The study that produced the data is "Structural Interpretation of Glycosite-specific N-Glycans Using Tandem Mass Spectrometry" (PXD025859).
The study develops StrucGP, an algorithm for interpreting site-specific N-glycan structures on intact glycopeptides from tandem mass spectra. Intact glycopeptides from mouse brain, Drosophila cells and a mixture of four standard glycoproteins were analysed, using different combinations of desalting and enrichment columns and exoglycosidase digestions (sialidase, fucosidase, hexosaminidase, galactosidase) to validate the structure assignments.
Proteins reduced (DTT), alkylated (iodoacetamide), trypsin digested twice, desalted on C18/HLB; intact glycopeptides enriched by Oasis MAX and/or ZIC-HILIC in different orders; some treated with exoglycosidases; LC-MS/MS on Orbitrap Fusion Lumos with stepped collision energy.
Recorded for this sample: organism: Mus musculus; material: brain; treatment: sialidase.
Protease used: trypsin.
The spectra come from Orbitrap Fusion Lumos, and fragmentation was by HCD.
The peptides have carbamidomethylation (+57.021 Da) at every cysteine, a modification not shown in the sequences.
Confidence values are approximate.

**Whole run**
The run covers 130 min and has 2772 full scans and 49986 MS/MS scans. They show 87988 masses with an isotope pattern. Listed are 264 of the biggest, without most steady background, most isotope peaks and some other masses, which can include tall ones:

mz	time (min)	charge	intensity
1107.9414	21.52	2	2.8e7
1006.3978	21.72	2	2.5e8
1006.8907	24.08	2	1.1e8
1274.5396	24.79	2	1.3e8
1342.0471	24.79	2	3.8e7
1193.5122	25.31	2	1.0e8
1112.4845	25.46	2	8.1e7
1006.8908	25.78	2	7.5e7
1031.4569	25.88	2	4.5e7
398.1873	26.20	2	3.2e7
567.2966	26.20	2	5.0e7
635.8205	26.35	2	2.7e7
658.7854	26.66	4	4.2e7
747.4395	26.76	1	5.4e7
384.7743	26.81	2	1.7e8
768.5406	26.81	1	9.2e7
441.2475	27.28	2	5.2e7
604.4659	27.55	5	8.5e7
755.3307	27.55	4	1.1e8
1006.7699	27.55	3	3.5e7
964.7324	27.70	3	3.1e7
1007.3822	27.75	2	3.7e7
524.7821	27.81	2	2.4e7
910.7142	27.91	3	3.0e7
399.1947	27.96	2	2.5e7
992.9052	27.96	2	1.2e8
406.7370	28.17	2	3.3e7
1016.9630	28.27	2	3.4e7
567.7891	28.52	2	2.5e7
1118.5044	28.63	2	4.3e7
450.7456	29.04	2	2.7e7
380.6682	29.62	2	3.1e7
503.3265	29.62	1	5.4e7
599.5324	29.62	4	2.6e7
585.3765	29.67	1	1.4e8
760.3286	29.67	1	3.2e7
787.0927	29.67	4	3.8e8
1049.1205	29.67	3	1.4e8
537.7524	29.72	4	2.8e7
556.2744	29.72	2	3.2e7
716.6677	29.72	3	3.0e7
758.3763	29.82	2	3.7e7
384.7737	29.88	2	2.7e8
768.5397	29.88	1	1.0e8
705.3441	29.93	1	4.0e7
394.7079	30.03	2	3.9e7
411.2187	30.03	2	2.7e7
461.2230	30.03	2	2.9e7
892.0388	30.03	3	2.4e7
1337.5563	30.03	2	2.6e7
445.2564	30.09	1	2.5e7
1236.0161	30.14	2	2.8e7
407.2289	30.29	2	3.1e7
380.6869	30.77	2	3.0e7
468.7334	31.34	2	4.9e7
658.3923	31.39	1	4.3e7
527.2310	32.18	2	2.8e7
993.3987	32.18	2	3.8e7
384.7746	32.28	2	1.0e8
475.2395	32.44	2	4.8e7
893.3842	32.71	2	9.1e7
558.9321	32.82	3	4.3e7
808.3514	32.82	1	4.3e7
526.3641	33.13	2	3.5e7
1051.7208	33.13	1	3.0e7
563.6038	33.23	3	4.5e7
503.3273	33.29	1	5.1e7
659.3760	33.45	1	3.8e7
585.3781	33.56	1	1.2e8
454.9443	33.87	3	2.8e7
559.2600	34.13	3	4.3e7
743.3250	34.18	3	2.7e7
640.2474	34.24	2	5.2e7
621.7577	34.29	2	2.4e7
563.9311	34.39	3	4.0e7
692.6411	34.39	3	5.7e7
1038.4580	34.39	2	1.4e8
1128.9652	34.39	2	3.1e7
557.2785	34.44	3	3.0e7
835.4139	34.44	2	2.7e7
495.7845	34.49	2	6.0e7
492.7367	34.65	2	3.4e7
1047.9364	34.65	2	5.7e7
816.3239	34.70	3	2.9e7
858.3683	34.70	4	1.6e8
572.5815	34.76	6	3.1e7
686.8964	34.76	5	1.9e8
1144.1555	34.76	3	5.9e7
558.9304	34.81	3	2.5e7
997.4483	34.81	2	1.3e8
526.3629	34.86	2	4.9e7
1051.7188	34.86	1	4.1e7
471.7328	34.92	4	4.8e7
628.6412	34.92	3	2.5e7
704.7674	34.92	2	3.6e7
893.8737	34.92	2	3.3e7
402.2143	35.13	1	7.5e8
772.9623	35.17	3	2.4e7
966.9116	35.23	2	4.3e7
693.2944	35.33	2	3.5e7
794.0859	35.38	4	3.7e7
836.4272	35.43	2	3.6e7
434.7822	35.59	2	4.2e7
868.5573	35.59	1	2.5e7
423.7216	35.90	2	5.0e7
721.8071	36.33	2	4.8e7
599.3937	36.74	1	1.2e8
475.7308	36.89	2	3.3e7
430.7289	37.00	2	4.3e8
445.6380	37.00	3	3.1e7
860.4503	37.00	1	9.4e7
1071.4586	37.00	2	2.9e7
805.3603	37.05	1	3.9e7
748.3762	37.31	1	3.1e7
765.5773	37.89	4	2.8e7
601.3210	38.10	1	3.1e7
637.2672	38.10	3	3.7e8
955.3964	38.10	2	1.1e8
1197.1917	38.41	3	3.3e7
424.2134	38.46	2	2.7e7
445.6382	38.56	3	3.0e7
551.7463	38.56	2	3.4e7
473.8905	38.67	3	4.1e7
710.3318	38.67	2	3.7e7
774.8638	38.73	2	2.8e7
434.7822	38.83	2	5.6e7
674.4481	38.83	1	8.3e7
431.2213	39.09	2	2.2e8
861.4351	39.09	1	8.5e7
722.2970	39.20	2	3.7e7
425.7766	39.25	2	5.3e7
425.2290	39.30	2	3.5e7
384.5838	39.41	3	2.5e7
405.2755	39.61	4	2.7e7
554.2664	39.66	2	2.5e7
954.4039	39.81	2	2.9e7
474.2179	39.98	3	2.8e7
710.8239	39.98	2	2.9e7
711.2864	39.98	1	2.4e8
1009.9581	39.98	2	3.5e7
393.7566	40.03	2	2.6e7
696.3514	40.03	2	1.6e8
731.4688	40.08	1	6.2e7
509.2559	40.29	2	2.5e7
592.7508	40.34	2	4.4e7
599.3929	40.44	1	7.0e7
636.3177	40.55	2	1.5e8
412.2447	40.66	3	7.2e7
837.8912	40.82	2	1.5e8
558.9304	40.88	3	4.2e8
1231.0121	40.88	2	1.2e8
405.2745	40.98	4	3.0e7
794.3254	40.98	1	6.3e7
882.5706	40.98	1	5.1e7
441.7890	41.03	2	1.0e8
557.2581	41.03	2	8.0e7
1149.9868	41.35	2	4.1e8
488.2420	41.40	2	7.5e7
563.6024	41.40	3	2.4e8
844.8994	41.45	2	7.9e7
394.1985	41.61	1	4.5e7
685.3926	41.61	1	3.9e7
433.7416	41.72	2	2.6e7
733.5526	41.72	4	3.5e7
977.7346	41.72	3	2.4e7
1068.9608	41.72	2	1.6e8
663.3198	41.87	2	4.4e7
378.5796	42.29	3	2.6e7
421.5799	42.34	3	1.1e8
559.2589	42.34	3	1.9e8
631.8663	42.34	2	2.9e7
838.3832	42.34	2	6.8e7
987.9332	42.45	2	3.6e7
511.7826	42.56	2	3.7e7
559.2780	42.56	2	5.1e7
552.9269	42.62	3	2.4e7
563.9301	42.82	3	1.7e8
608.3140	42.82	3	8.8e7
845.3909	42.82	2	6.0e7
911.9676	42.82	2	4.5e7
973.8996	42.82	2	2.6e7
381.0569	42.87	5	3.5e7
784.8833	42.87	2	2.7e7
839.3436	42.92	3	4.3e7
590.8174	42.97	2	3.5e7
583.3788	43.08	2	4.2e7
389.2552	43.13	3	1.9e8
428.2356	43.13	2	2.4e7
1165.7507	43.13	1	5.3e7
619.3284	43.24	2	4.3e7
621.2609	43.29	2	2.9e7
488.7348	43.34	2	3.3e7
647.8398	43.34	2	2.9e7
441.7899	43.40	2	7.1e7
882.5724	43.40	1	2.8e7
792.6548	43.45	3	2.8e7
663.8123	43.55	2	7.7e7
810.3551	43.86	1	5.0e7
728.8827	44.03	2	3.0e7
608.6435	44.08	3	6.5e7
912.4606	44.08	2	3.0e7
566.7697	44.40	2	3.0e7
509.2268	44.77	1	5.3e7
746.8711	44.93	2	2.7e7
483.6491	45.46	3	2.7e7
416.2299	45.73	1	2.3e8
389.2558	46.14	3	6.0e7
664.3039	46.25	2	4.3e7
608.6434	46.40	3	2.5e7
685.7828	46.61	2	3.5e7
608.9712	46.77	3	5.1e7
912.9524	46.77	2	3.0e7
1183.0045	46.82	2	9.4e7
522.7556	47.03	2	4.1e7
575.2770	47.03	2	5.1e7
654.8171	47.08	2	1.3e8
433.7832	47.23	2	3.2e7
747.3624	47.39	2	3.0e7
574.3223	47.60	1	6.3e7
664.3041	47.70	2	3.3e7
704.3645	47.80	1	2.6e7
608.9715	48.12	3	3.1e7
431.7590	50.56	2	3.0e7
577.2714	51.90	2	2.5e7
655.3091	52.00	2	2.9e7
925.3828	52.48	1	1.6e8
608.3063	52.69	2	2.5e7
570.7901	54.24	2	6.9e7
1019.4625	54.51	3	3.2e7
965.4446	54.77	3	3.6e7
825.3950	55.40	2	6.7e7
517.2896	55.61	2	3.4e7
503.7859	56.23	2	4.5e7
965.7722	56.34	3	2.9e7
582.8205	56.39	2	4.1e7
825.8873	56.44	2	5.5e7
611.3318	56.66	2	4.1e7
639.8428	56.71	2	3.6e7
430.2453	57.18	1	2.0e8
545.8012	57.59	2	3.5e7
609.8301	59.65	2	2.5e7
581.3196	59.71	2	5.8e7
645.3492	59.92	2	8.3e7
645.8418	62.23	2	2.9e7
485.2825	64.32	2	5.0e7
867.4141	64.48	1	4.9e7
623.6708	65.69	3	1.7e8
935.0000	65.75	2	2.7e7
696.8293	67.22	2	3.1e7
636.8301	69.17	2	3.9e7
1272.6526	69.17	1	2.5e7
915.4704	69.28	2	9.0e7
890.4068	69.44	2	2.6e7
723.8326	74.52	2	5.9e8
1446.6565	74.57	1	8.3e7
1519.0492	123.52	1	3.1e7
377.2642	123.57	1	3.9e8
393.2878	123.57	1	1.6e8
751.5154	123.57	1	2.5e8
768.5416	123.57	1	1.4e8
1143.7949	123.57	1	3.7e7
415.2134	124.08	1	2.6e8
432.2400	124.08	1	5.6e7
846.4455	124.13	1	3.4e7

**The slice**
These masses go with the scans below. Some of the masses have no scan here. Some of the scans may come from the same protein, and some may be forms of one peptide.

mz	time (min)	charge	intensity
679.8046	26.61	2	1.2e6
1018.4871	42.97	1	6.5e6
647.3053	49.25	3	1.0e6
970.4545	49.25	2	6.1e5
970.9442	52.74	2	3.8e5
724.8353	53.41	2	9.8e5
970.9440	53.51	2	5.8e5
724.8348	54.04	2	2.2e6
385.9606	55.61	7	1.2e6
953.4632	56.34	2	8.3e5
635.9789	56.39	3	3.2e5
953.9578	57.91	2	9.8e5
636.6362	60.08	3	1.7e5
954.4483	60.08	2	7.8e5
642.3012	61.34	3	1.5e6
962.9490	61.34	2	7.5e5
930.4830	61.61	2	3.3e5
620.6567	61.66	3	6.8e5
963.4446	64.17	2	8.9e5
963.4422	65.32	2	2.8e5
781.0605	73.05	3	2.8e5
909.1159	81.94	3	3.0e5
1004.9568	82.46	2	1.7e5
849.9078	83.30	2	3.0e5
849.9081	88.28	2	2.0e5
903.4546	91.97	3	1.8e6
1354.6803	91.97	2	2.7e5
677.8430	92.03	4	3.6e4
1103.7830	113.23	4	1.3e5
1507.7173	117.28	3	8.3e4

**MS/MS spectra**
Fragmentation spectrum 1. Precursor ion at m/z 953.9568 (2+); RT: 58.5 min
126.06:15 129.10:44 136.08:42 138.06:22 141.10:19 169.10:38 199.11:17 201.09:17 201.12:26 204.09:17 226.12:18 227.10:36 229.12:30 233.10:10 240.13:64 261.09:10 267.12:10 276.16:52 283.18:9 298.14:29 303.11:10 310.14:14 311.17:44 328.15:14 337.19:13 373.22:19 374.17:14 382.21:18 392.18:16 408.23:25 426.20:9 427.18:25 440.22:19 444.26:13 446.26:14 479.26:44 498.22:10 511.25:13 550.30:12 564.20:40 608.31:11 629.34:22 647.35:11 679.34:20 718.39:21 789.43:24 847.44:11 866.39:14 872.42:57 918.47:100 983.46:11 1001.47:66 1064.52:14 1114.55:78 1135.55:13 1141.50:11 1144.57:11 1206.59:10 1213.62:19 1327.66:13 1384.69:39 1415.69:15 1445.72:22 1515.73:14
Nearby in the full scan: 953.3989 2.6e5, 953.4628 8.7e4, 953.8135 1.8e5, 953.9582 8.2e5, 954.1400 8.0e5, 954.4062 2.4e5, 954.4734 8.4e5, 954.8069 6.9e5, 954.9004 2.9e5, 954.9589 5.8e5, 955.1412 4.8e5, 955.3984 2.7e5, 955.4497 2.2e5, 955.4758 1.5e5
Candidates, best first: {"EVYMGNVIQ(deam)GGEGQAPTR": 0.99}
Assigned peaks: 136.08 (imm Y); 201.12 (a2); 229.12 (b2); 303.11 (int(MGN)); 373.22 (y3); 374.17 (b3-H2O); 392.18 (b3); 444.26 (y4); 629.34 (y6); 872.42 (y9); 983.46 (y10-H2O); 1001.47 (y10); 1114.55 (y11); 1213.62 (y12); 1327.66 (y13); 1384.69 (y14); 1515.73 (y15)

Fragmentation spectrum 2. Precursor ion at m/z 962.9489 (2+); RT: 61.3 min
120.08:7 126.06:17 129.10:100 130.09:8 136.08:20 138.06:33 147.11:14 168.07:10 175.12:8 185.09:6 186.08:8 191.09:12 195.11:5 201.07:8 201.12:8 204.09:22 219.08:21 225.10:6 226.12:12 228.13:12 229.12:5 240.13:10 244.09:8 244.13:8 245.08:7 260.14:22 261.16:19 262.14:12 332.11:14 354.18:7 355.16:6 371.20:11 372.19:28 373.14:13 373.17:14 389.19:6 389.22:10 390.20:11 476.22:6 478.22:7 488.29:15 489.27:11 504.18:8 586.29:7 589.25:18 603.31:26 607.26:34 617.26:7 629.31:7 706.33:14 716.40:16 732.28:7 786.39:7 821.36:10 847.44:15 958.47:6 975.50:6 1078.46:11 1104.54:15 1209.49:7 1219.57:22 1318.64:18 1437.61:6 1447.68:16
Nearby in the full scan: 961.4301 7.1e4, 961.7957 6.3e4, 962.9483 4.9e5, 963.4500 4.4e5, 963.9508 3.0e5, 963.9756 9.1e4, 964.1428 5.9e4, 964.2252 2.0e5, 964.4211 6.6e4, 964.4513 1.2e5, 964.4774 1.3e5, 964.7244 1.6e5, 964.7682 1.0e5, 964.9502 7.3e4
Candidates, best first: {"MSMKEVDEQMLN(deam)VQNK": 0.85, "MSMKEVDEQMLNVQ(deam)NK": 0.05, "MSMKEVDEQMLNVQN(deam)K": 0.05}
Assigned peaks for the first candidate: 129.10 (y1-H2O); 130.09 (y1-NH3); 147.11 (y1); 191.09 (a2); 201.07 (b2-H2O); 201.12 (int(EV-CO)); 219.08 (b2); 228.13 (int(VQ)); 229.12 (int(EV)); 244.13 (y2-NH3); 245.08 (int(DE)); 260.14 (int(MK)); 261.16 (y2); 332.11 (b3-H2O); 371.20 (y3-H2O); 372.19 (y3-NH3); 373.14 (int(DEQ)); 389.19 (int(MKE)); 389.22 (y3); 476.22 (int(SMKE)); 478.22 (b4); 488.29 (y4); 504.18 (int(DEQM)); 586.29 (y5-NH3); 589.25 (b5-H2O); 603.31 (y5); 607.26 (b5); 706.33 (b6); 716.40 (y6); 821.36 (b7); 847.44 (y7); 958.47 (y8-NH3); 975.50 (y8); 1078.46 (b9); 1104.54 (y9); 1209.49 (b10); 1219.57 (y10); 1318.64 (y11); 1437.61 (b12); 1447.68 (y12)

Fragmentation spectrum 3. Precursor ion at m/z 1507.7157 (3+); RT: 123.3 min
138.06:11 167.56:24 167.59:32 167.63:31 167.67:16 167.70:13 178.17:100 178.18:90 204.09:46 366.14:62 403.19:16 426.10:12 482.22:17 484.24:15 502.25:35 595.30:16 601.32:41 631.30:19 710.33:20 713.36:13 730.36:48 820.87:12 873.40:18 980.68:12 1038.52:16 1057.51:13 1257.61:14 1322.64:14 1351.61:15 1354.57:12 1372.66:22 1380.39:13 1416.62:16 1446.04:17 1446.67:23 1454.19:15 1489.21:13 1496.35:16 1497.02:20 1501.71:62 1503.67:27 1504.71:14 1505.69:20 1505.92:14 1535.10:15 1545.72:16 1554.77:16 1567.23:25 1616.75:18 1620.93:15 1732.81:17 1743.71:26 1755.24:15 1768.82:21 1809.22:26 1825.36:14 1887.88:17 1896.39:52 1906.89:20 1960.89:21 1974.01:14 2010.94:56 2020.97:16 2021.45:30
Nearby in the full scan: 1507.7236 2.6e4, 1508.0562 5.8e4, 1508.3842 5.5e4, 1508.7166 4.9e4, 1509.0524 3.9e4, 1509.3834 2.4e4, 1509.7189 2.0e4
Candidates, best first: {"VSDTVVEPYNATLSVHQLVENTDETYSIDN(deam)EALYDICFR": 0.85}
Assigned peaks: 403.19 (b4); 482.22 (y3); 484.24 (b5-H2O); 502.25 (b5); 595.30 (y4); 601.32 (b6); 710.33 (y5); 730.36 (b7); 873.40 (y6); 1057.51 (y8); 1372.66 (b13-NH3); 1416.62 (y11); 1501.71 (precursor-H2O+++); 1616.75 (y13); 1732.81 (b31++); 1887.88 (y32-NH3++); 1896.39 (y32++); 1960.89 (y33++)

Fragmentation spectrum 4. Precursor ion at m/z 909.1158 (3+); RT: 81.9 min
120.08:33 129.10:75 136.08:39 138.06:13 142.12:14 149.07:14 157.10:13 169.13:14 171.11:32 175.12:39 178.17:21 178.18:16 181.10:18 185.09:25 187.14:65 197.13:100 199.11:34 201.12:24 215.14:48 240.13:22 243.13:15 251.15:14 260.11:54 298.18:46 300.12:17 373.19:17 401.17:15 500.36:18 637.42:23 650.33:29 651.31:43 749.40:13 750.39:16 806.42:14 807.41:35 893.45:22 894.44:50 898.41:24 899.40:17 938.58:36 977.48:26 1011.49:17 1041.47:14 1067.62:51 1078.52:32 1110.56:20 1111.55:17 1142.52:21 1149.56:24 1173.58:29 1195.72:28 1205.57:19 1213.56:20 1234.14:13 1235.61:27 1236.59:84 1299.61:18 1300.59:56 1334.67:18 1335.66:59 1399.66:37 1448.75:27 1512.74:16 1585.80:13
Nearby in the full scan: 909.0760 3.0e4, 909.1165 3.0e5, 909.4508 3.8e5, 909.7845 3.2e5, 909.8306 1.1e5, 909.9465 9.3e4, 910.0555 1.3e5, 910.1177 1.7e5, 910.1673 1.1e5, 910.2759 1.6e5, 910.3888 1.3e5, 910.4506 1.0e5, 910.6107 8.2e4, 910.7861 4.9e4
Candidates, best first: no confident match

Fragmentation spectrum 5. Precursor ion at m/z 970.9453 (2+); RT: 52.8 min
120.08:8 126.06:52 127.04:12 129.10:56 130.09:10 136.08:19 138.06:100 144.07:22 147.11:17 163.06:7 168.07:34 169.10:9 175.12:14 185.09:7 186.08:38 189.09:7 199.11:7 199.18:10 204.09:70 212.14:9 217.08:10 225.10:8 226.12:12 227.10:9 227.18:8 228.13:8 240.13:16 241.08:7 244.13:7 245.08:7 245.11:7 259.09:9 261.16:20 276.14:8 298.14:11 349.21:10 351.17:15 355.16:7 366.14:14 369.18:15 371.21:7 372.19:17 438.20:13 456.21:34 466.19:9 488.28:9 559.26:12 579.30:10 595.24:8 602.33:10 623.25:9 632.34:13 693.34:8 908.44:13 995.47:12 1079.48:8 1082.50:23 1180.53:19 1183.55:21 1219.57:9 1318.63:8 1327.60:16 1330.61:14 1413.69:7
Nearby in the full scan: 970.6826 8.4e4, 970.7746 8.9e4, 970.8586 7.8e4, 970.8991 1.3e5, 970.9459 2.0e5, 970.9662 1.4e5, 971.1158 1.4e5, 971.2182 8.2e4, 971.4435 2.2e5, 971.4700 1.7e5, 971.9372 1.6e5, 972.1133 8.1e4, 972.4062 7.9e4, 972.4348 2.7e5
Relative to scan 2, this peptide measures about 15.99 Da heavier. The peaks in common include that scan's y1, y2, y4, y10 and y11. Shifted by that mass: that scan's b5 to 623.25.
Candidates, best first: {"M(ox)SMKEVDEQ(deam)MLNVQNK": 0.55, "MSM(ox)KEVDEQ(deam)MLNVQNK": 0.30}
Assigned peaks for the first candidate: 129.10 (y1-H2O); 130.09 (y1-NH3); 147.11 (y1); 244.13 (y2-NH3); 261.16 (y2); 371.21 (y3-H2O); 372.19 (y3-NH3); 488.28 (y4); 559.26 (b5-CH4SO); 602.33 (y5); 623.25 (b5); 1219.57 (y10); 1318.63 (y11)

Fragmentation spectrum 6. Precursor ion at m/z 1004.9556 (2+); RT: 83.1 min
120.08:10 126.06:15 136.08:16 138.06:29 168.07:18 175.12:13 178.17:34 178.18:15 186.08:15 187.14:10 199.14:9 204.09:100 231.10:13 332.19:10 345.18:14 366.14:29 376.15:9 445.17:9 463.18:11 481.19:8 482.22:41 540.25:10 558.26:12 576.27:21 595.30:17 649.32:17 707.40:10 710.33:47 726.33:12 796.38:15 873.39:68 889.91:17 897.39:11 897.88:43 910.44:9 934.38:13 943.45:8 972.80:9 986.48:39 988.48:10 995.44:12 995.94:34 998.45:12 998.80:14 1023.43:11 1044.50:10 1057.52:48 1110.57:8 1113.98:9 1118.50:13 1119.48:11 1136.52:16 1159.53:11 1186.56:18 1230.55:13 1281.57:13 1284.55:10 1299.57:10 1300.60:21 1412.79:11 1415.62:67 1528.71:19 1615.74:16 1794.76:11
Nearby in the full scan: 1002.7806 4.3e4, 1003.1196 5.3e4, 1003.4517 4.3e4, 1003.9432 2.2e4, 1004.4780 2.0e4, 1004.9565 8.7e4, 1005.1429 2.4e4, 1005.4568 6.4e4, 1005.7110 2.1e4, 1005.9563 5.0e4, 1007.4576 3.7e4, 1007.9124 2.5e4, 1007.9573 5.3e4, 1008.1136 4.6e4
Compared with scan 3, this peptide measures about 2512.23 Da lighter. Recurring here: scan 3's y3, y4, y5, y6 and y8.
Candidates, best first: {"ETYSIDNEALYDICFR": 0.99}
Assigned peaks: 120.08 (imm F); 136.08 (imm Y); 175.12 (y1); 231.10 (b2); 376.15 (b3-H2O); 463.18 (b4-H2O); 481.19 (b4); 482.22 (y3); 576.27 (b5-H2O); 595.30 (y4); 710.33 (y5); 873.39 (y6); 889.91 (y14++); 934.38 (b8-H2O); 986.48 (y7); 995.94 (precursor-H2O++); 1023.43 (b9); 1057.52 (y8); 1118.50 (b10-H2O); 1119.48 (b10-NH3); 1136.52 (b10); 1186.56 (y9); 1281.57 (b11-H2O); 1299.57 (b11); 1300.60 (y10); 1415.62 (y11); 1528.71 (y12); 1615.74 (y13)

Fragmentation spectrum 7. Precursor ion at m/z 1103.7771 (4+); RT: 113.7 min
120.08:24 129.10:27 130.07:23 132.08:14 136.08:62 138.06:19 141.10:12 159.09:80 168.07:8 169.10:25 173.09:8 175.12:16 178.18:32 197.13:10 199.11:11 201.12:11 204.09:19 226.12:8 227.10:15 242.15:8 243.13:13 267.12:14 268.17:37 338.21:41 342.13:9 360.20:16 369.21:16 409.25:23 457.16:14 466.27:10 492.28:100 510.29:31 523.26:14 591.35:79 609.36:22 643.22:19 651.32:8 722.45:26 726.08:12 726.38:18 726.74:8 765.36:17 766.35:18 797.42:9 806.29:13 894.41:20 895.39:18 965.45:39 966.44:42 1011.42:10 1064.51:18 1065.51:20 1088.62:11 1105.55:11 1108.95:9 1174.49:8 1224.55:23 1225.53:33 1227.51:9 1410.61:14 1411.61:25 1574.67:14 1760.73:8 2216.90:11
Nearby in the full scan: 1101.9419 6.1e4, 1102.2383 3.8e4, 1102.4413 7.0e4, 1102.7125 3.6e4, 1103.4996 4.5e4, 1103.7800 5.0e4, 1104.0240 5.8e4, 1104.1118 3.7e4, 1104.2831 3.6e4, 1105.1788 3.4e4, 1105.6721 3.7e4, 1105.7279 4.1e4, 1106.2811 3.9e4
Candidates, best first: {"(pyro)-QILSTVIYESELQLELPAVSPEDDGEYWCVAENQYGQR": 0.90}
Assigned peaks: 136.08 (imm Y); 159.09 (imm W); 175.12 (y1); 197.13 (a2); 268.17 (int(PAV)); 338.21 (b3); 342.13 (int(PED)); 360.20 (y3); 457.16 (int(PEDD)); 523.26 (y4); 643.22 (int(PEDDGE)); 651.32 (y5); 765.36 (y6); 894.41 (y7); 965.45 (y8); 1064.51 (y9); 1224.55 (y10); 1410.61 (y11)

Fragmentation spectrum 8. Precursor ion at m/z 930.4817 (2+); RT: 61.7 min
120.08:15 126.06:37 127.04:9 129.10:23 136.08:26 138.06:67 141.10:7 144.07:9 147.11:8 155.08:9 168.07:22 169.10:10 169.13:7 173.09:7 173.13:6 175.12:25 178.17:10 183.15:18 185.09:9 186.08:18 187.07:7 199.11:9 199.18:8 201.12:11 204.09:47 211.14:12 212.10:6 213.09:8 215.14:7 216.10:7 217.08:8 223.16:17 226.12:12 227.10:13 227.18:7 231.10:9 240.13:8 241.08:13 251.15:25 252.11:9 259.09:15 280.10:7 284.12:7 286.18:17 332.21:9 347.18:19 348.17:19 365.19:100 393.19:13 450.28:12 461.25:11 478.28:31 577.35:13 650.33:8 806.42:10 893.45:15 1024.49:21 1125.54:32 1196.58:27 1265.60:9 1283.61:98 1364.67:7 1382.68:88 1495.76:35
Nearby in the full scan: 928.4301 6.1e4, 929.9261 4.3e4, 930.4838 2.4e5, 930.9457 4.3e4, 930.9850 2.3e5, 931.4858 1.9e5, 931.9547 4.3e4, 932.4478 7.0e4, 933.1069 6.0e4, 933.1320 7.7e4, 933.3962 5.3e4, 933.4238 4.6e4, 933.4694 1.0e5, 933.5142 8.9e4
Candidates, best first: {"LNHLVSATMSGVTTCLR": 0.99}
Assigned peaks: 155.08 (int(AT-H2O)); 173.09 (int(AT)); 173.13 (int(VT-CO)); 175.12 (y1); 201.12 (int(VT)); 223.16 (int(HL-CO)); 251.15 (int(HL)); 252.11 (int(NH)); 347.18 (b3-H2O); 348.17 (b3-NH3); 365.19 (b3); 450.28 (a4); 461.25 (b4-NH3); 478.28 (b4); 577.35 (b5); 650.33 (y5); 806.42 (y7); 893.45 (y8); 1024.49 (y9); 1125.54 (y10); 1196.58 (y11); 1265.60 (y12-H2O); 1283.61 (y12); 1364.67 (y13-H2O); 1382.68 (y13); 1495.76 (y14)

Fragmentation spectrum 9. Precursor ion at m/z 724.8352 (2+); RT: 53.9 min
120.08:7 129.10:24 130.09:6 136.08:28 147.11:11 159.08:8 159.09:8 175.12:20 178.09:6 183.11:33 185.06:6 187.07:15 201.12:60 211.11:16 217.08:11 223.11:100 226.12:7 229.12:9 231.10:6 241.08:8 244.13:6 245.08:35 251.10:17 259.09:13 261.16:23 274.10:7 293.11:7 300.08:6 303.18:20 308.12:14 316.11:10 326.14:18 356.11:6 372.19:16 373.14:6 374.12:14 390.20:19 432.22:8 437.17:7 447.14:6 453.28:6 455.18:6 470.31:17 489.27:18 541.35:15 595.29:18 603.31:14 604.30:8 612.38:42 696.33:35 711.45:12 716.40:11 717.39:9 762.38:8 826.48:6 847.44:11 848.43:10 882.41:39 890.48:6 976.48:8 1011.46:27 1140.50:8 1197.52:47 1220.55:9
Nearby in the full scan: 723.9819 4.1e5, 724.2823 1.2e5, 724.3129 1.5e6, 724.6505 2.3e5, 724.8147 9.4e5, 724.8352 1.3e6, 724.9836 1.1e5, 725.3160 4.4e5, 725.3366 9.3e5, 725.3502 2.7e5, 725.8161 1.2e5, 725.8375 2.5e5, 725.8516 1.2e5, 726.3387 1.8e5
Against scan 2, the neutral mass is about 476.23 Da lighter. The peaks in common include that scan's y1, y2, y5, y6 and y7.
Candidates, best first: {"EVDEQ(deam)MLNVQ(deam)NK": 0.95}
Assigned peaks: 129.10 (y1-H2O); 130.09 (y1-NH3); 147.11 (y1); 201.12 (a2); 211.11 (b2-H2O); 229.12 (b2); 244.13 (y2-NH3); 261.16 (y2); 326.14 (b3-H2O); 356.11 (int(DEQ(deam)-H2O)); 372.19 (y3-H2O); 374.12 (int(DEQ(deam))); 390.20 (y3); 455.18 (b4-H2O); 489.27 (y4); 603.31 (y5); 716.40 (y6); 847.44 (y7); 976.48 (y8); 1220.55 (y10)

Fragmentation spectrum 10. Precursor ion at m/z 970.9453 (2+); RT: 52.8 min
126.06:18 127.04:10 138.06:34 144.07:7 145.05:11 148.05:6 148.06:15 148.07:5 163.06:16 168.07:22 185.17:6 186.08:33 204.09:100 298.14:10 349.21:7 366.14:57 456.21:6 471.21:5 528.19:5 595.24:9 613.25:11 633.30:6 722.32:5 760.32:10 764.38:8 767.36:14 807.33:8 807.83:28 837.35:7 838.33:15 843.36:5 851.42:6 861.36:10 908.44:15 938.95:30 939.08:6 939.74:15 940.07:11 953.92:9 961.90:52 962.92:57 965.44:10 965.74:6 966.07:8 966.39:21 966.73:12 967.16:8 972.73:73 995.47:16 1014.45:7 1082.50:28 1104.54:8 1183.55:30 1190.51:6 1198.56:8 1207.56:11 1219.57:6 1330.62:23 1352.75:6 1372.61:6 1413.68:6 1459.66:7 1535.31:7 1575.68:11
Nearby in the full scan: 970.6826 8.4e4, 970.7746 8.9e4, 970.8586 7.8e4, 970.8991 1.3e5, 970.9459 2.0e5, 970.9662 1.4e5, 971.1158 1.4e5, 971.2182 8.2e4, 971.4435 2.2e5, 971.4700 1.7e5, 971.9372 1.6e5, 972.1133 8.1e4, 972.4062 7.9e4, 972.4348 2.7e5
Candidates, best first: unassigned

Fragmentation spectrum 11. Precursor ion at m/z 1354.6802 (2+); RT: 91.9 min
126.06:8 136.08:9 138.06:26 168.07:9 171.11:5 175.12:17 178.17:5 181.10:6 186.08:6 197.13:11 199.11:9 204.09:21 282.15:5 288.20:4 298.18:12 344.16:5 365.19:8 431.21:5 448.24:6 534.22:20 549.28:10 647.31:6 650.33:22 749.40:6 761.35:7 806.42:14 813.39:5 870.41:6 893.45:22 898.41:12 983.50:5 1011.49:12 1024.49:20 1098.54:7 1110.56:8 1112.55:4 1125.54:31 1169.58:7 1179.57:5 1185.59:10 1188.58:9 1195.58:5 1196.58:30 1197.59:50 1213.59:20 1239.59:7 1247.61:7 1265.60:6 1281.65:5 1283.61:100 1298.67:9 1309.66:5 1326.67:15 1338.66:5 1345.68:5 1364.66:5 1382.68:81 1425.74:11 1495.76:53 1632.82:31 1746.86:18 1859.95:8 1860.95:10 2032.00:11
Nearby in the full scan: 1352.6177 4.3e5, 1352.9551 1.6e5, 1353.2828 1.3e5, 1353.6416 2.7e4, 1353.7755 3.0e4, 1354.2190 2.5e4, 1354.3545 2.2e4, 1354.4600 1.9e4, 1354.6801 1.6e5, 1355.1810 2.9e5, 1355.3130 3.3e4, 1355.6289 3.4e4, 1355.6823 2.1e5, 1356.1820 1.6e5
Compared with scan 8, the neutral mass is about 848.40 Da heavier. Recurring here: scan 8's y7, y8, y9, y10, y11, y12, y13 and y14. Shifted by that mass: scan 8's b3 to 1213.59 (b11 here), b4 to 1326.67 (b12 here), b5 to 1425.74 (b13 here).
Candidates, best first: {"LTTPTYGDLNHLVSATMSGVTTCLR": 0.99}
Assigned peaks: 136.08 (imm Y); 171.11 (int(TP-CO)); 175.12 (y1); 181.10 (int(TP-H2O)); 197.13 (b2-H2O); 199.11 (int(TP)); 288.20 (y2); 298.18 (b3-H2O); 365.19 (int(LNH)); 431.21 (y3-NH3); 448.24 (y3); 534.22 (int(PTYGD)); 549.28 (y4); 647.31 (int(PTYGDL)); 650.33 (y5); 749.40 (y6); 806.42 (y7); 893.45 (y8); 1024.49 (y9); 1125.54 (y10); 1185.59 (a11); 1188.58 (y22-NH3++); 1195.58 (b11-H2O); 1196.58 (y11); 1213.59 (b11); 1247.61 (y23++); 1265.60 (y12-H2O); 1283.61 (y12); 1298.67 (a12); 1326.67 (b12); 1345.68 (precursor-H2O++); 1364.66 (y13-H2O); 1382.68 (y13); 1425.74 (b13); 1495.76 (y14); 1632.82 (y15); 1746.86 (y16); 1859.95 (y17); 1860.95 (y17 13C); 2032.00 (y19)

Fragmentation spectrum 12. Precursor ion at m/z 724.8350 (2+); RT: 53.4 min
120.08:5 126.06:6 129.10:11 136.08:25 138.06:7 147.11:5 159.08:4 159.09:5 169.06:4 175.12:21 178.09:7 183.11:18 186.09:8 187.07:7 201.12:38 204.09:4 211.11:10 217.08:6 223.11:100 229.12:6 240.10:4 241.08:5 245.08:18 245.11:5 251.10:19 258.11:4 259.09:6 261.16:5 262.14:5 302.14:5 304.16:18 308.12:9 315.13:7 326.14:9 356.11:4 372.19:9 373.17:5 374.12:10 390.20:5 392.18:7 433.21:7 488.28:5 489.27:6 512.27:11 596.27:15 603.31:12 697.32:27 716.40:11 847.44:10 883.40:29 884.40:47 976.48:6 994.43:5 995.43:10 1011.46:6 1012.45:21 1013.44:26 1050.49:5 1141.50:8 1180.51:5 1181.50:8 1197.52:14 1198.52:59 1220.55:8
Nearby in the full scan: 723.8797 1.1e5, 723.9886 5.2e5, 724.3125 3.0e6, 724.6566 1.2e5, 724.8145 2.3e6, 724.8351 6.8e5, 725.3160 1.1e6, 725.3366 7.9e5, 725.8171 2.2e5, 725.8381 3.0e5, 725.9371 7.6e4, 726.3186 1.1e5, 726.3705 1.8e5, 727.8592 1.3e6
The same precursor as scan 9. A modification may sit on another residue here, which would move the fragments between the two sites. Shared peaks include scan 9's y1, y3, y4, y5, y6, y7, y8 and y10.
Candidates, best first: {"EVDEQ(deam)MLNVQN(deam)K": 0.80, "EVDEQ(deam)MLNVQ(deam)NK": 0.15}
Assigned peaks for the first candidate: 129.10 (y1-H2O); 147.11 (y1); 201.12 (a2); 211.11 (b2-H2O); 229.12 (b2); 245.11 (y2-NH3); 262.14 (y2); 326.14 (b3-H2O); 372.19 (y3-H2O); 373.17 (y3-NH3); 390.20 (y3); 489.27 (y4); 603.31 (y5); 716.40 (y6); 847.44 (y7); 976.48 (y8); 1220.55 (y10)

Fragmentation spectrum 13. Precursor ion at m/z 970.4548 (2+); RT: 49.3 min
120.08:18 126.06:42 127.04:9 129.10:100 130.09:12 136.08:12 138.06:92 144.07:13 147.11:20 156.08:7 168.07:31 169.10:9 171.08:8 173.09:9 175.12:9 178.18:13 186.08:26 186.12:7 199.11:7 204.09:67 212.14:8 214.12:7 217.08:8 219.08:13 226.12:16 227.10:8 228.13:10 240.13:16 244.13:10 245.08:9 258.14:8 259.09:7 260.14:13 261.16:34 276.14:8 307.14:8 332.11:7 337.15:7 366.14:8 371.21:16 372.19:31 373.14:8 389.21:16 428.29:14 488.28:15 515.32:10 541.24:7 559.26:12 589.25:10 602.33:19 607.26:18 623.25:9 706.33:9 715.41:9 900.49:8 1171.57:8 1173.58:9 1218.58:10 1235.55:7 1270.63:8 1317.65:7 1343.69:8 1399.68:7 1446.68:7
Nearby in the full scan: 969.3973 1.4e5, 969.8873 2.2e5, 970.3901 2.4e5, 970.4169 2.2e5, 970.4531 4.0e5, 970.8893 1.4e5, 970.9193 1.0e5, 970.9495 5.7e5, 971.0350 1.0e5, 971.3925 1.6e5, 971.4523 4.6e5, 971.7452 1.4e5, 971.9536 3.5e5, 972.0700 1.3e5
Relative to scan 2, this peptide measures about 15.01 Da heavier. Recurring here: scan 2's b2, b5, b6, y1, y2, y3 and y4.
Candidates, best first: {"MSMKEVDEQM(ox)LNVQNK": 0.85, "MSM(ox)KEVDEQMLNVQNK": 0.10}
Assigned peaks for the first candidate: 129.10 (y1-H2O); 130.09 (y1-NH3); 147.11 (y1); 219.08 (b2); 244.13 (y2-NH3); 261.16 (y2); 332.11 (b3-H2O); 371.21 (y3-H2O); 372.19 (y3-NH3); 373.14 (int(DEQ)); 389.21 (y3); 488.28 (y4); 589.25 (b5-H2O); 602.33 (y5); 607.26 (b5); 706.33 (b6); 715.41 (y6)

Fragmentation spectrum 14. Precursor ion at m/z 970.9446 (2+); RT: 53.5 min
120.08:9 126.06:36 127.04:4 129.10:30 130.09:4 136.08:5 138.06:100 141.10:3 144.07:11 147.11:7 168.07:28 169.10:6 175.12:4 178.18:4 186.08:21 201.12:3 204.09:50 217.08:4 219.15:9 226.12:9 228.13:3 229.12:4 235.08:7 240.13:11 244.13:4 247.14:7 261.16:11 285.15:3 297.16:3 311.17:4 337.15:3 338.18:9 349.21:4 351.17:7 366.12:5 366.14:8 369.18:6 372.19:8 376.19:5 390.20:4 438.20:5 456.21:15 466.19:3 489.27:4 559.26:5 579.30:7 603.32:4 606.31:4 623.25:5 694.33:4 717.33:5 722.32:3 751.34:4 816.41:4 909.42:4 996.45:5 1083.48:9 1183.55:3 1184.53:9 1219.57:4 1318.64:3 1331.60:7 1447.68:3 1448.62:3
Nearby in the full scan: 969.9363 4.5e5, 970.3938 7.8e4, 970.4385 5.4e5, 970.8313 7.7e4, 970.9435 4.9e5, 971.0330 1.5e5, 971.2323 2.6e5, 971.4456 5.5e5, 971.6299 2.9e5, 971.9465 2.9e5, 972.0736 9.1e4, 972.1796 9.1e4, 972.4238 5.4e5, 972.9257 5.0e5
Against scan 13, the neutral mass is about 0.98 Da heavier. The peaks in common include scan 13's y1 and y2. Moved by the same mass: scan 13's y3 to 390.20, y4 to 489.27, y5 to 603.32.
Candidates, best first: {"M(ox)SMKEVDEQMLNVQ(deam)NK": 0.85}
Assigned peaks: 129.10 (y1-H2O); 130.09 (y1-NH3); 147.11 (y1); 235.08 (b2); 244.13 (y2-NH3); 261.16 (y2); 366.12 (b3); 372.19 (y3-H2O); 390.20 (y3); 489.27 (y4); 559.26 (b5-CH4SO); 603.32 (y5); 623.25 (b5); 694.33 (a6); 722.32 (b6); 1219.57 (y10); 1318.64 (y11); 1447.68 (y12)

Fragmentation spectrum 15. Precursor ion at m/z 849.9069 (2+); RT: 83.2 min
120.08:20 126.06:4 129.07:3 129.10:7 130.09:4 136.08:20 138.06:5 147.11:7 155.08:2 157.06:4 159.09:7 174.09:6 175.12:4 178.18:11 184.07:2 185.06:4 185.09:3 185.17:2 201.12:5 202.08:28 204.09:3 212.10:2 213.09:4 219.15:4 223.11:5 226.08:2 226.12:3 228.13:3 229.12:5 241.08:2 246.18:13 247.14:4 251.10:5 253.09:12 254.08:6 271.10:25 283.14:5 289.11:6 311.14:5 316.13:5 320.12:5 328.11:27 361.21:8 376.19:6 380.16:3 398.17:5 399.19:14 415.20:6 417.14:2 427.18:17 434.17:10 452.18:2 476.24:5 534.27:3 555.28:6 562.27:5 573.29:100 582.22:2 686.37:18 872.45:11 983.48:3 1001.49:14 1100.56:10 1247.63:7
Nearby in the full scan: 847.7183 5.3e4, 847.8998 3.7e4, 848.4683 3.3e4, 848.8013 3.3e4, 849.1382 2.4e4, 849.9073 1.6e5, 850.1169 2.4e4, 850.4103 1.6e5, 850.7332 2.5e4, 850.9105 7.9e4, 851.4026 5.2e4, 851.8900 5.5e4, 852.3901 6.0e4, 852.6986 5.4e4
Candidates, best first: {"NSSYFVEWIPN(deam)N(deam)VK": 0.99}
Assigned peaks: 120.08 (imm F); 129.10 (y1-H2O); 130.09 (y1-NH3); 136.08 (imm Y); 147.11 (y1); 159.09 (imm W); 174.09 (a2); 184.07 (b2-H2O); 185.06 (b2-NH3); 185.09 (int(PN(deam)-CO)); 201.12 (int(VE-CO)); 202.08 (b2); 213.09 (int(PN(deam))); 219.15 (int(FV-CO)); 223.11 (int(SY-CO)); 229.12 (int(VE)); 246.18 (y2); 247.14 (int(FV)); 251.10 (int(SY)); 271.10 (b3-H2O); 283.14 (int(YF-CO)); 289.11 (b3); 311.14 (int(YF)); 316.13 (int(EW)); 328.11 (int(PN(deam)N(deam))); 361.21 (y3); 376.19 (int(FVE)); 380.16 (int(SYF-H2O)); 398.17 (int(SYF)); 415.20 (int(VEW)); 427.18 (int(PN(deam)N(deam)V)); 434.17 (b4-H2O); 452.18 (b4); 476.24 (y4); 562.27 (int(FVEW)); 573.29 (y5); 582.22 (b5-NH3); 686.37 (y6); 872.45 (y7); 983.48 (y8-H2O); 1001.49 (y8); 1100.56 (y9); 1247.63 (y10)

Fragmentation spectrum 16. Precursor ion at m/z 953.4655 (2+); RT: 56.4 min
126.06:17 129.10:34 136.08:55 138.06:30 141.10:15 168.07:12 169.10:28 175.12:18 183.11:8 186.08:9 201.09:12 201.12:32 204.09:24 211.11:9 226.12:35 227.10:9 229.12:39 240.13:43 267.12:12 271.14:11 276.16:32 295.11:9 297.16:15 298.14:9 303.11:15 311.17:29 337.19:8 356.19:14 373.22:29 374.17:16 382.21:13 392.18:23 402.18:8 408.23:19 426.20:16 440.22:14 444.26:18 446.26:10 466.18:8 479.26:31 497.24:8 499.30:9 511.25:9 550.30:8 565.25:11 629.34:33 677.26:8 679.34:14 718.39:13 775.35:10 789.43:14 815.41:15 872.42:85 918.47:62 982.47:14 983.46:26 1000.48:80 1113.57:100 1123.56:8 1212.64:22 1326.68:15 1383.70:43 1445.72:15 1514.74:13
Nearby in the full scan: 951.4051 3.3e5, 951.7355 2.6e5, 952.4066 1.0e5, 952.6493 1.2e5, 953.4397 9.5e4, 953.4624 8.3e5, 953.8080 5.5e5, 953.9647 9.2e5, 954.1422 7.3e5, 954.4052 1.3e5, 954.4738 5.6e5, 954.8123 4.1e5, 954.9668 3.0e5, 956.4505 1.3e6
Relative to scan 1, the neutral mass is about 0.98 Da lighter. The peaks in common include scan 1's b2, b3, y3, y4, y6 and y9. Moved by the same mass: scan 1's y10 to 1000.48, y11 to 1113.57, y12 to 1212.64, y13 to 1326.68, y14 to 1383.70.
Candidates, best first: {"EVYMGNVIQGGEGQAPTR": 0.99}
Assigned peaks: 136.08 (imm Y); 141.10 (int(AP-CO)); 169.10 (int(AP)); 175.12 (y1); 201.12 (a2); 211.11 (b2-H2O); 229.12 (b2); 267.12 (int(YM-CO)); 271.14 (int(GNV)); 295.11 (int(YM)); 297.16 (int(QAP)); 303.11 (int(MGN)); 356.19 (y3-NH3); 373.22 (y3); 374.17 (b3-H2O); 392.18 (b3); 402.18 (int(MGNV)); 444.26 (y4); 466.18 (int(YMGN)); 629.34 (y6); 677.26 (b6-NH3); 775.35 (b7-H2O); 815.41 (y8); 872.42 (y9); 982.47 (y10-H2O); 983.46 (y10-NH3); 1000.48 (y10); 1113.57 (y11); 1212.64 (y12); 1326.68 (y13); 1383.70 (y14); 1514.74 (y15)

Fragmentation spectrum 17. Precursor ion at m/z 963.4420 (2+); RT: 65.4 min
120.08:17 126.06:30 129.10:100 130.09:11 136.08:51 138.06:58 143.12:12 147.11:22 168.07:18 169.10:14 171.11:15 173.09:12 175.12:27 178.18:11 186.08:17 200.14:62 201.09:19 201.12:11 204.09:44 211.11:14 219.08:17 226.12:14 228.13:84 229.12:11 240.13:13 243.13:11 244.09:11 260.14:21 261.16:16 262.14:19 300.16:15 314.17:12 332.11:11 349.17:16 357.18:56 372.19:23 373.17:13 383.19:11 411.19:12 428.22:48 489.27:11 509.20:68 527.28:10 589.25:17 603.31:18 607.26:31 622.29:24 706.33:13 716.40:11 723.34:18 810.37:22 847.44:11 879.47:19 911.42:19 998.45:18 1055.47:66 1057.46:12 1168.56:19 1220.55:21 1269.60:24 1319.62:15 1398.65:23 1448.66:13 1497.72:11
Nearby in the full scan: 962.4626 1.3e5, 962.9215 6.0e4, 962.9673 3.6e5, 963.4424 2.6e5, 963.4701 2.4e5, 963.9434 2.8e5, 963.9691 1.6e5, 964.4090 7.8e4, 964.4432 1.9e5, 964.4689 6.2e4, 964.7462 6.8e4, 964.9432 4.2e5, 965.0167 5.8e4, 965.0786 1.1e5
Candidates, best first: {"MSMKEVDEQ(deam)MLNVQN(deam)K": 0.50, "MSMKEVDEQ(deam)MLNVQ(deam)NK": 0.45}
Assigned peaks for the first candidate: 129.10 (y1-H2O); 130.09 (y1-NH3); 147.11 (y1); 219.08 (b2); 262.14 (y2); 332.11 (b3-H2O); 372.19 (y3-H2O); 373.17 (y3-NH3); 489.27 (y4); 589.25 (b5-H2O); 603.31 (y5); 607.26 (b5); 706.33 (b6); 716.40 (y6); 847.44 (y7); 1220.55 (y10); 1319.62 (y11); 1448.66 (y12)

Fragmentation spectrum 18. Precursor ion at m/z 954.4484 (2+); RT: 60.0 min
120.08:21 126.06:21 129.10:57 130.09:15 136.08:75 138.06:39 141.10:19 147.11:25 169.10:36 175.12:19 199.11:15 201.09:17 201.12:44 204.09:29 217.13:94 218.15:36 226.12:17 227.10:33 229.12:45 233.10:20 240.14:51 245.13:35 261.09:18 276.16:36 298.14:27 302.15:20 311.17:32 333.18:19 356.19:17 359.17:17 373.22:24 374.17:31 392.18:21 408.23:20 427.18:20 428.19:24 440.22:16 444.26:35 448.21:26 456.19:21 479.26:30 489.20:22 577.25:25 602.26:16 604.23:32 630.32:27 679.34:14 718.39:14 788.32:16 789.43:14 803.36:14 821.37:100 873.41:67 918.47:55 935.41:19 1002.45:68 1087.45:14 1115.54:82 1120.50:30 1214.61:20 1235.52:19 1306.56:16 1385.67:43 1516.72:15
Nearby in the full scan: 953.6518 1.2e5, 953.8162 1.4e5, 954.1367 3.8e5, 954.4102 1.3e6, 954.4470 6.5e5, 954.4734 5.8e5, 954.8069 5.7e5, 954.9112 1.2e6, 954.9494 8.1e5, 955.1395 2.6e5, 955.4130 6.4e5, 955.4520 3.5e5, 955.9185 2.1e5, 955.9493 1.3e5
Compared with scan 1, this peptide measures about 0.98 Da heavier. Shared peaks include that scan's b2, b3, y3 and y4. Moved by the same mass: that scan's y6 to 630.32, y9 to 873.41, y10 to 1002.45, y11 to 1115.54, y12 to 1214.61.
Candidates, best first: {"EVYMGNVIQ(deam)GGEGQ(deam)APTR": 0.99}
Assigned peaks: 136.08 (imm Y); 175.12 (y1); 201.12 (a2); 229.12 (b2); 298.14 (int(Q(deam)AP)); 356.19 (y3-NH3); 373.22 (y3); 374.17 (b3-H2O); 392.18 (b3); 444.26 (y4); 630.32 (y6); 873.41 (y9); 1002.45 (y10); 1115.54 (y11); 1214.61 (y12); 1385.67 (y14); 1516.72 (y15)

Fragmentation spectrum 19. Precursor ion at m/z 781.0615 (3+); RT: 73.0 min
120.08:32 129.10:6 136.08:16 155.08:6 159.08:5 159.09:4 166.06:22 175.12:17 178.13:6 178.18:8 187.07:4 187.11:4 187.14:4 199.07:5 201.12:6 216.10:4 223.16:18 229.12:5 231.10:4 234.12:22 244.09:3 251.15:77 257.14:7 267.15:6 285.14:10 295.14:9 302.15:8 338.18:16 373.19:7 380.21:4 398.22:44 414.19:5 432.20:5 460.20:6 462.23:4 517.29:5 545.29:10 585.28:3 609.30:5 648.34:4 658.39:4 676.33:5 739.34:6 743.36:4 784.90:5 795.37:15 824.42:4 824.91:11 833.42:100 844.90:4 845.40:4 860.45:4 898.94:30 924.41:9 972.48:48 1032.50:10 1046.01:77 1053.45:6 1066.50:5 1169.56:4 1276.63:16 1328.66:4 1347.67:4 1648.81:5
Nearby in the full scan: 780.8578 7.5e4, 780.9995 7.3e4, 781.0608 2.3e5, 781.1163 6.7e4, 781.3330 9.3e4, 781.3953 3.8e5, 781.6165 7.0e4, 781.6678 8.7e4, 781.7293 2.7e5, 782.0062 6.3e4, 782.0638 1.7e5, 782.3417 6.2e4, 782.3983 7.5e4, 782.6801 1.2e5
Candidates, best first: {"LHFFMPGFAPLTSRGSQQ(deam)YR": 0.60, "LHFFMPGFAPLTSRGSQ(deam)QYR": 0.30}
Assigned peaks for the first candidate: 120.08 (imm F); 136.08 (imm Y); 155.08 (int(PG)); 175.12 (y1); 216.10 (int(SQ)); 223.16 (a2); 251.15 (b2); 257.14 (int(HF-CO)); 267.15 (int(FF-CO)); 285.14 (int(HF)); 295.14 (int(FF)); 302.15 (int(PGF)); 338.18 (y2); 373.19 (int(PGFA)); 380.21 (b3-H2O); 398.22 (b3); 432.20 (int(HFF)); 517.29 (a4); 545.29 (b4); 648.34 (a5); 676.33 (b5); 739.34 (y6); 743.36 (y19+++); 784.90 (y14++); 824.42 (y15-H2O++); 824.91 (y15-NH3++); 833.42 (y15++); 898.94 (y16++); 972.48 (y17++); 1046.01 (y18++); 1066.50 (y9-NH3); 1276.63 (y11-NH3); 1347.67 (y12-NH3); 1648.81 (y15-NH3)

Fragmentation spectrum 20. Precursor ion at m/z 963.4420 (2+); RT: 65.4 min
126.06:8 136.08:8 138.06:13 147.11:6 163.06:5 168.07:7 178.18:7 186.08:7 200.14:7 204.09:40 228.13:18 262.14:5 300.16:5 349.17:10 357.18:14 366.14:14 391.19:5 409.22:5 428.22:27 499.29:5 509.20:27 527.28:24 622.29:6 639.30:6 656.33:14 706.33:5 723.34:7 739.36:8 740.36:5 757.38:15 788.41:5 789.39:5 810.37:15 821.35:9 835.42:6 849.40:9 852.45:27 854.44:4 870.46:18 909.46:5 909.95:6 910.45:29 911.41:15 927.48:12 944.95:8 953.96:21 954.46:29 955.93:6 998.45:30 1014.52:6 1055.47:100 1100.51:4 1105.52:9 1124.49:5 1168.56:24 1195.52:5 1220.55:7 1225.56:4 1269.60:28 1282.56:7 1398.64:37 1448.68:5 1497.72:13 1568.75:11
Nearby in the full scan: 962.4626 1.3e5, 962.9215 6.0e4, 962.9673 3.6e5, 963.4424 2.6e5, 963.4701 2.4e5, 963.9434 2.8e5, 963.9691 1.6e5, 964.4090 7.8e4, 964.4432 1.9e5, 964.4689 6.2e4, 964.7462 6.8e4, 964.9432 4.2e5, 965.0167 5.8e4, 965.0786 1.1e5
Candidates, best first: {"MSMKEVDEQ(deam)MLNVQN(deam)K": 0.15, "MSMKEVDEQMLNVQ(deam)N(deam)K": 0.15, "MSMKEVDEQMLN(deam)VQN(deam)K": 0.05}
Assigned peaks for the first candidate: 147.11 (y1); 262.14 (y2); 706.33 (b6); 821.35 (b7); 1105.52 (y9); 1220.55 (y10); 1448.68 (y12)

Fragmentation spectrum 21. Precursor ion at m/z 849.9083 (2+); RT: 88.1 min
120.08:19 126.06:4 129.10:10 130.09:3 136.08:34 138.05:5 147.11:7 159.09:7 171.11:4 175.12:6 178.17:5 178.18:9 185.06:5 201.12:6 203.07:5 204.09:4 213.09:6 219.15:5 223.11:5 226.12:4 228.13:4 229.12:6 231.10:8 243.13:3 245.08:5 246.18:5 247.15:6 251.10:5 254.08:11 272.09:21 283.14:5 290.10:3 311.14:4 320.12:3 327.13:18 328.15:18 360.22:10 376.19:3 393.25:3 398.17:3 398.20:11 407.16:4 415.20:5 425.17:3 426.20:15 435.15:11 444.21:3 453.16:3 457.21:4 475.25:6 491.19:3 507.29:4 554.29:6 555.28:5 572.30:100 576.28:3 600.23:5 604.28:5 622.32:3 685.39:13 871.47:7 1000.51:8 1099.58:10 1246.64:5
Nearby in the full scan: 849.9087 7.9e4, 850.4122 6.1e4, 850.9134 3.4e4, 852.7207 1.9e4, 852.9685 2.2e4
Candidates, best first: {"N(deam)SSYFVEWIPN(deam)NVK": 0.90, "N(deam)SSYFVEWIPNN(deam)VK": 0.10}
Assigned peaks for the first candidate: 120.08 (imm F); 129.10 (y1-H2O); 130.09 (y1-NH3); 136.08 (imm Y); 147.11 (y1); 159.09 (imm W); 185.06 (b2-H2O); 201.12 (int(VE-CO)); 203.07 (b2); 213.09 (int(PN(deam))); 219.15 (int(FV-CO)); 223.11 (int(SY-CO)); 229.12 (int(VE)); 246.18 (y2); 247.15 (int(FV)); 251.10 (int(SY)); 272.09 (b3-H2O); 283.14 (int(YF-CO)); 290.10 (b3); 311.14 (int(YF)); 327.13 (int(PN(deam)N)); 360.22 (y3); 376.19 (int(FVE)); 398.17 (int(SYF)); 415.20 (int(VEW)); 425.17 (a4); 426.20 (int(PN(deam)NV)); 435.15 (b4-H2O); 453.16 (b4); 475.25 (y4); 555.28 (y5-NH3); 572.30 (y5); 600.23 (b5); 685.39 (y6); 871.47 (y7); 1000.51 (y8); 1099.58 (y9); 1246.64 (y10)

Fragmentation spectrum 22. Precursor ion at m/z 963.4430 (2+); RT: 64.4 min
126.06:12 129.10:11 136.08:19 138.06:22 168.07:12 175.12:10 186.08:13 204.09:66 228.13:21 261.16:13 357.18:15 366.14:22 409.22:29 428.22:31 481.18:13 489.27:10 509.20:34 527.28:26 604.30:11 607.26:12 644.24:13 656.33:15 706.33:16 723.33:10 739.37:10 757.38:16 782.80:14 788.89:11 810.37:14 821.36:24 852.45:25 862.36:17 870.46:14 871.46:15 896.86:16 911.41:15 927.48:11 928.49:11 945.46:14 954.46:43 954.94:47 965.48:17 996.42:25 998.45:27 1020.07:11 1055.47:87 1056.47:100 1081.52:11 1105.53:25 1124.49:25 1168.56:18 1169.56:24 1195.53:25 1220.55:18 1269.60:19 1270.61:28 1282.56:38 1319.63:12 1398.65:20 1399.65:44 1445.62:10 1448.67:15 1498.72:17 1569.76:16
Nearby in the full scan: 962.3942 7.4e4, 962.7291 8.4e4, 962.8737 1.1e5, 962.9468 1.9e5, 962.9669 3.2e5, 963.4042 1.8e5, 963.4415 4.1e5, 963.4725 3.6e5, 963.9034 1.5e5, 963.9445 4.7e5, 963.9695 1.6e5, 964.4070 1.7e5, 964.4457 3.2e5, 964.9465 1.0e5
Against scan 2, this peptide measures about 0.99 Da heavier. Recurring here: that scan's b5, b6, b7 and y2. Moved by the same mass: that scan's y4 to 489.27, y5 to 604.30, y9 to 1105.53, y10 to 1220.55, y11 to 1319.63.
Candidates, best first: {"MSMKEVDEQMLN(deam)VQ(deam)NK": 0.90, "MSMKEVDEQ(deam)MLNVQ(deam)NK": 0.05}
Assigned peaks for the first candidate: 129.10 (y1-H2O); 261.16 (y2); 489.27 (y4); 604.30 (y5); 607.26 (b5); 706.33 (b6); 788.89 (y13++); 821.36 (b7); 954.94 (precursor-NH3++); 1105.53 (y9); 1220.55 (y10); 1319.63 (y11); 1448.67 (y12)

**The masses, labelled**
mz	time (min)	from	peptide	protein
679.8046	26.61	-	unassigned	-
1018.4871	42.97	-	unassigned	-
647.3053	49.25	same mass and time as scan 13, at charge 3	MSMKEVDEQM(ox)LNVQNK (site uncertain)	Tubb2a (or a close relative)
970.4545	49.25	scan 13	MSMKEVDEQM(ox)LNVQNK (site uncertain)	Tubb2a (or a close relative)
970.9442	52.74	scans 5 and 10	M(ox)SMKEVDEQ(deam)MLNVQNK (site uncertain)	Tubb2a (or a close relative)
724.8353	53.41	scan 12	EVDEQ(deam)MLNVQN(deam)K (site uncertain)	Tubb2a (or a close relative)
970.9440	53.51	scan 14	M(ox)SMKEVDEQMLNVQ(deam)NK	Tubb2a (or a close relative)
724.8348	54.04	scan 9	EVDEQ(deam)MLNVQ(deam)NK	Tubb2a (or a close relative)
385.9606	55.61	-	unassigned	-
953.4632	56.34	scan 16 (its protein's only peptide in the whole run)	EVYMGNVIQGGEGQAPTR	Acat1 (rests on one peptide)
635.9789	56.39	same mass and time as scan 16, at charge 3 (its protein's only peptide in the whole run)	EVYMGNVIQGGEGQAPTR	Acat1 (rests on one peptide)
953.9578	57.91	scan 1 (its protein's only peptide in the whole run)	EVYMGNVIQ(deam)GGEGQAPTR	Acat1 (rests on one peptide)
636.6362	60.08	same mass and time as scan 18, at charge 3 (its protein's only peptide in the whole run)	EVYMGNVIQ(deam)GGEGQ(deam)APTR	Acat1 (rests on one peptide)
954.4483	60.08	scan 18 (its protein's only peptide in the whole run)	EVYMGNVIQ(deam)GGEGQ(deam)APTR	Acat1 (rests on one peptide)
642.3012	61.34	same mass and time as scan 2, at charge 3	MSMKEVDEQMLN(deam)VQNK (site uncertain)	Tubb2a (or a close relative)
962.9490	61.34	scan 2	MSMKEVDEQMLN(deam)VQNK (site uncertain)	Tubb2a (or a close relative)
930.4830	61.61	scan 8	LNHLVSATMSGVTTCLR	Tubb2a (or a close relative)
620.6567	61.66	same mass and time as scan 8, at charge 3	LNHLVSATMSGVTTCLR	Tubb2a (or a close relative)
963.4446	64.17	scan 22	MSMKEVDEQMLN(deam)VQ(deam)NK (site uncertain)	Tubb2a (or a close relative)
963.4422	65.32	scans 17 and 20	MSMKEVDEQ(deam)MLNVQN(deam)K (site uncertain)	Tubb2a (or a close relative)
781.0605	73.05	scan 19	LHFFMPGFAPLTSRGSQQ(deam)YR (site uncertain)	Tubb2a (or a close relative)
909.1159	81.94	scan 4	unassigned	-
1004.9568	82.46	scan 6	ETYSIDNEALYDICFR	Tubb2a
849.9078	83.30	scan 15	NSSYFVEWIPN(deam)N(deam)VK	Tubb2a (or a close relative)
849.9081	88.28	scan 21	N(deam)SSYFVEWIPN(deam)NVK (site uncertain)	Tubb2a (or a close relative)
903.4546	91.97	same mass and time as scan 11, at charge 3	LTTPTYGDLNHLVSATMSGVTTCLR	Tubb2a (or a close relative)
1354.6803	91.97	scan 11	LTTPTYGDLNHLVSATMSGVTTCLR	Tubb2a (or a close relative)
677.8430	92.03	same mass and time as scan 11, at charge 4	LTTPTYGDLNHLVSATMSGVTTCLR	Tubb2a (or a close relative)
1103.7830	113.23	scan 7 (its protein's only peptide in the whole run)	(pyro)-QILSTVIYESELQLELPAVSPEDDGEYWCVAENQYGQR	MAG (rests on one peptide)
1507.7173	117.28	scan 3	VSDTVVEPYNATLSVHQLVENTDETYSIDN(deam)EALYDICFR	Tubb2a

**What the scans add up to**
- Scans 2, 3, 5, 6, 8, 9, 11, 12, 13, 14, 15, 17, 19, 21 and 22: 8 peptides of Tubulin beta-2A chain (Tubb2a, Q7TMM9). These scans cover residues 175-213, 217-241, 263-282 and 321-350 of its 445 residues. 6 of the peptides could also come from a close relative. Scan 20 may belong here too.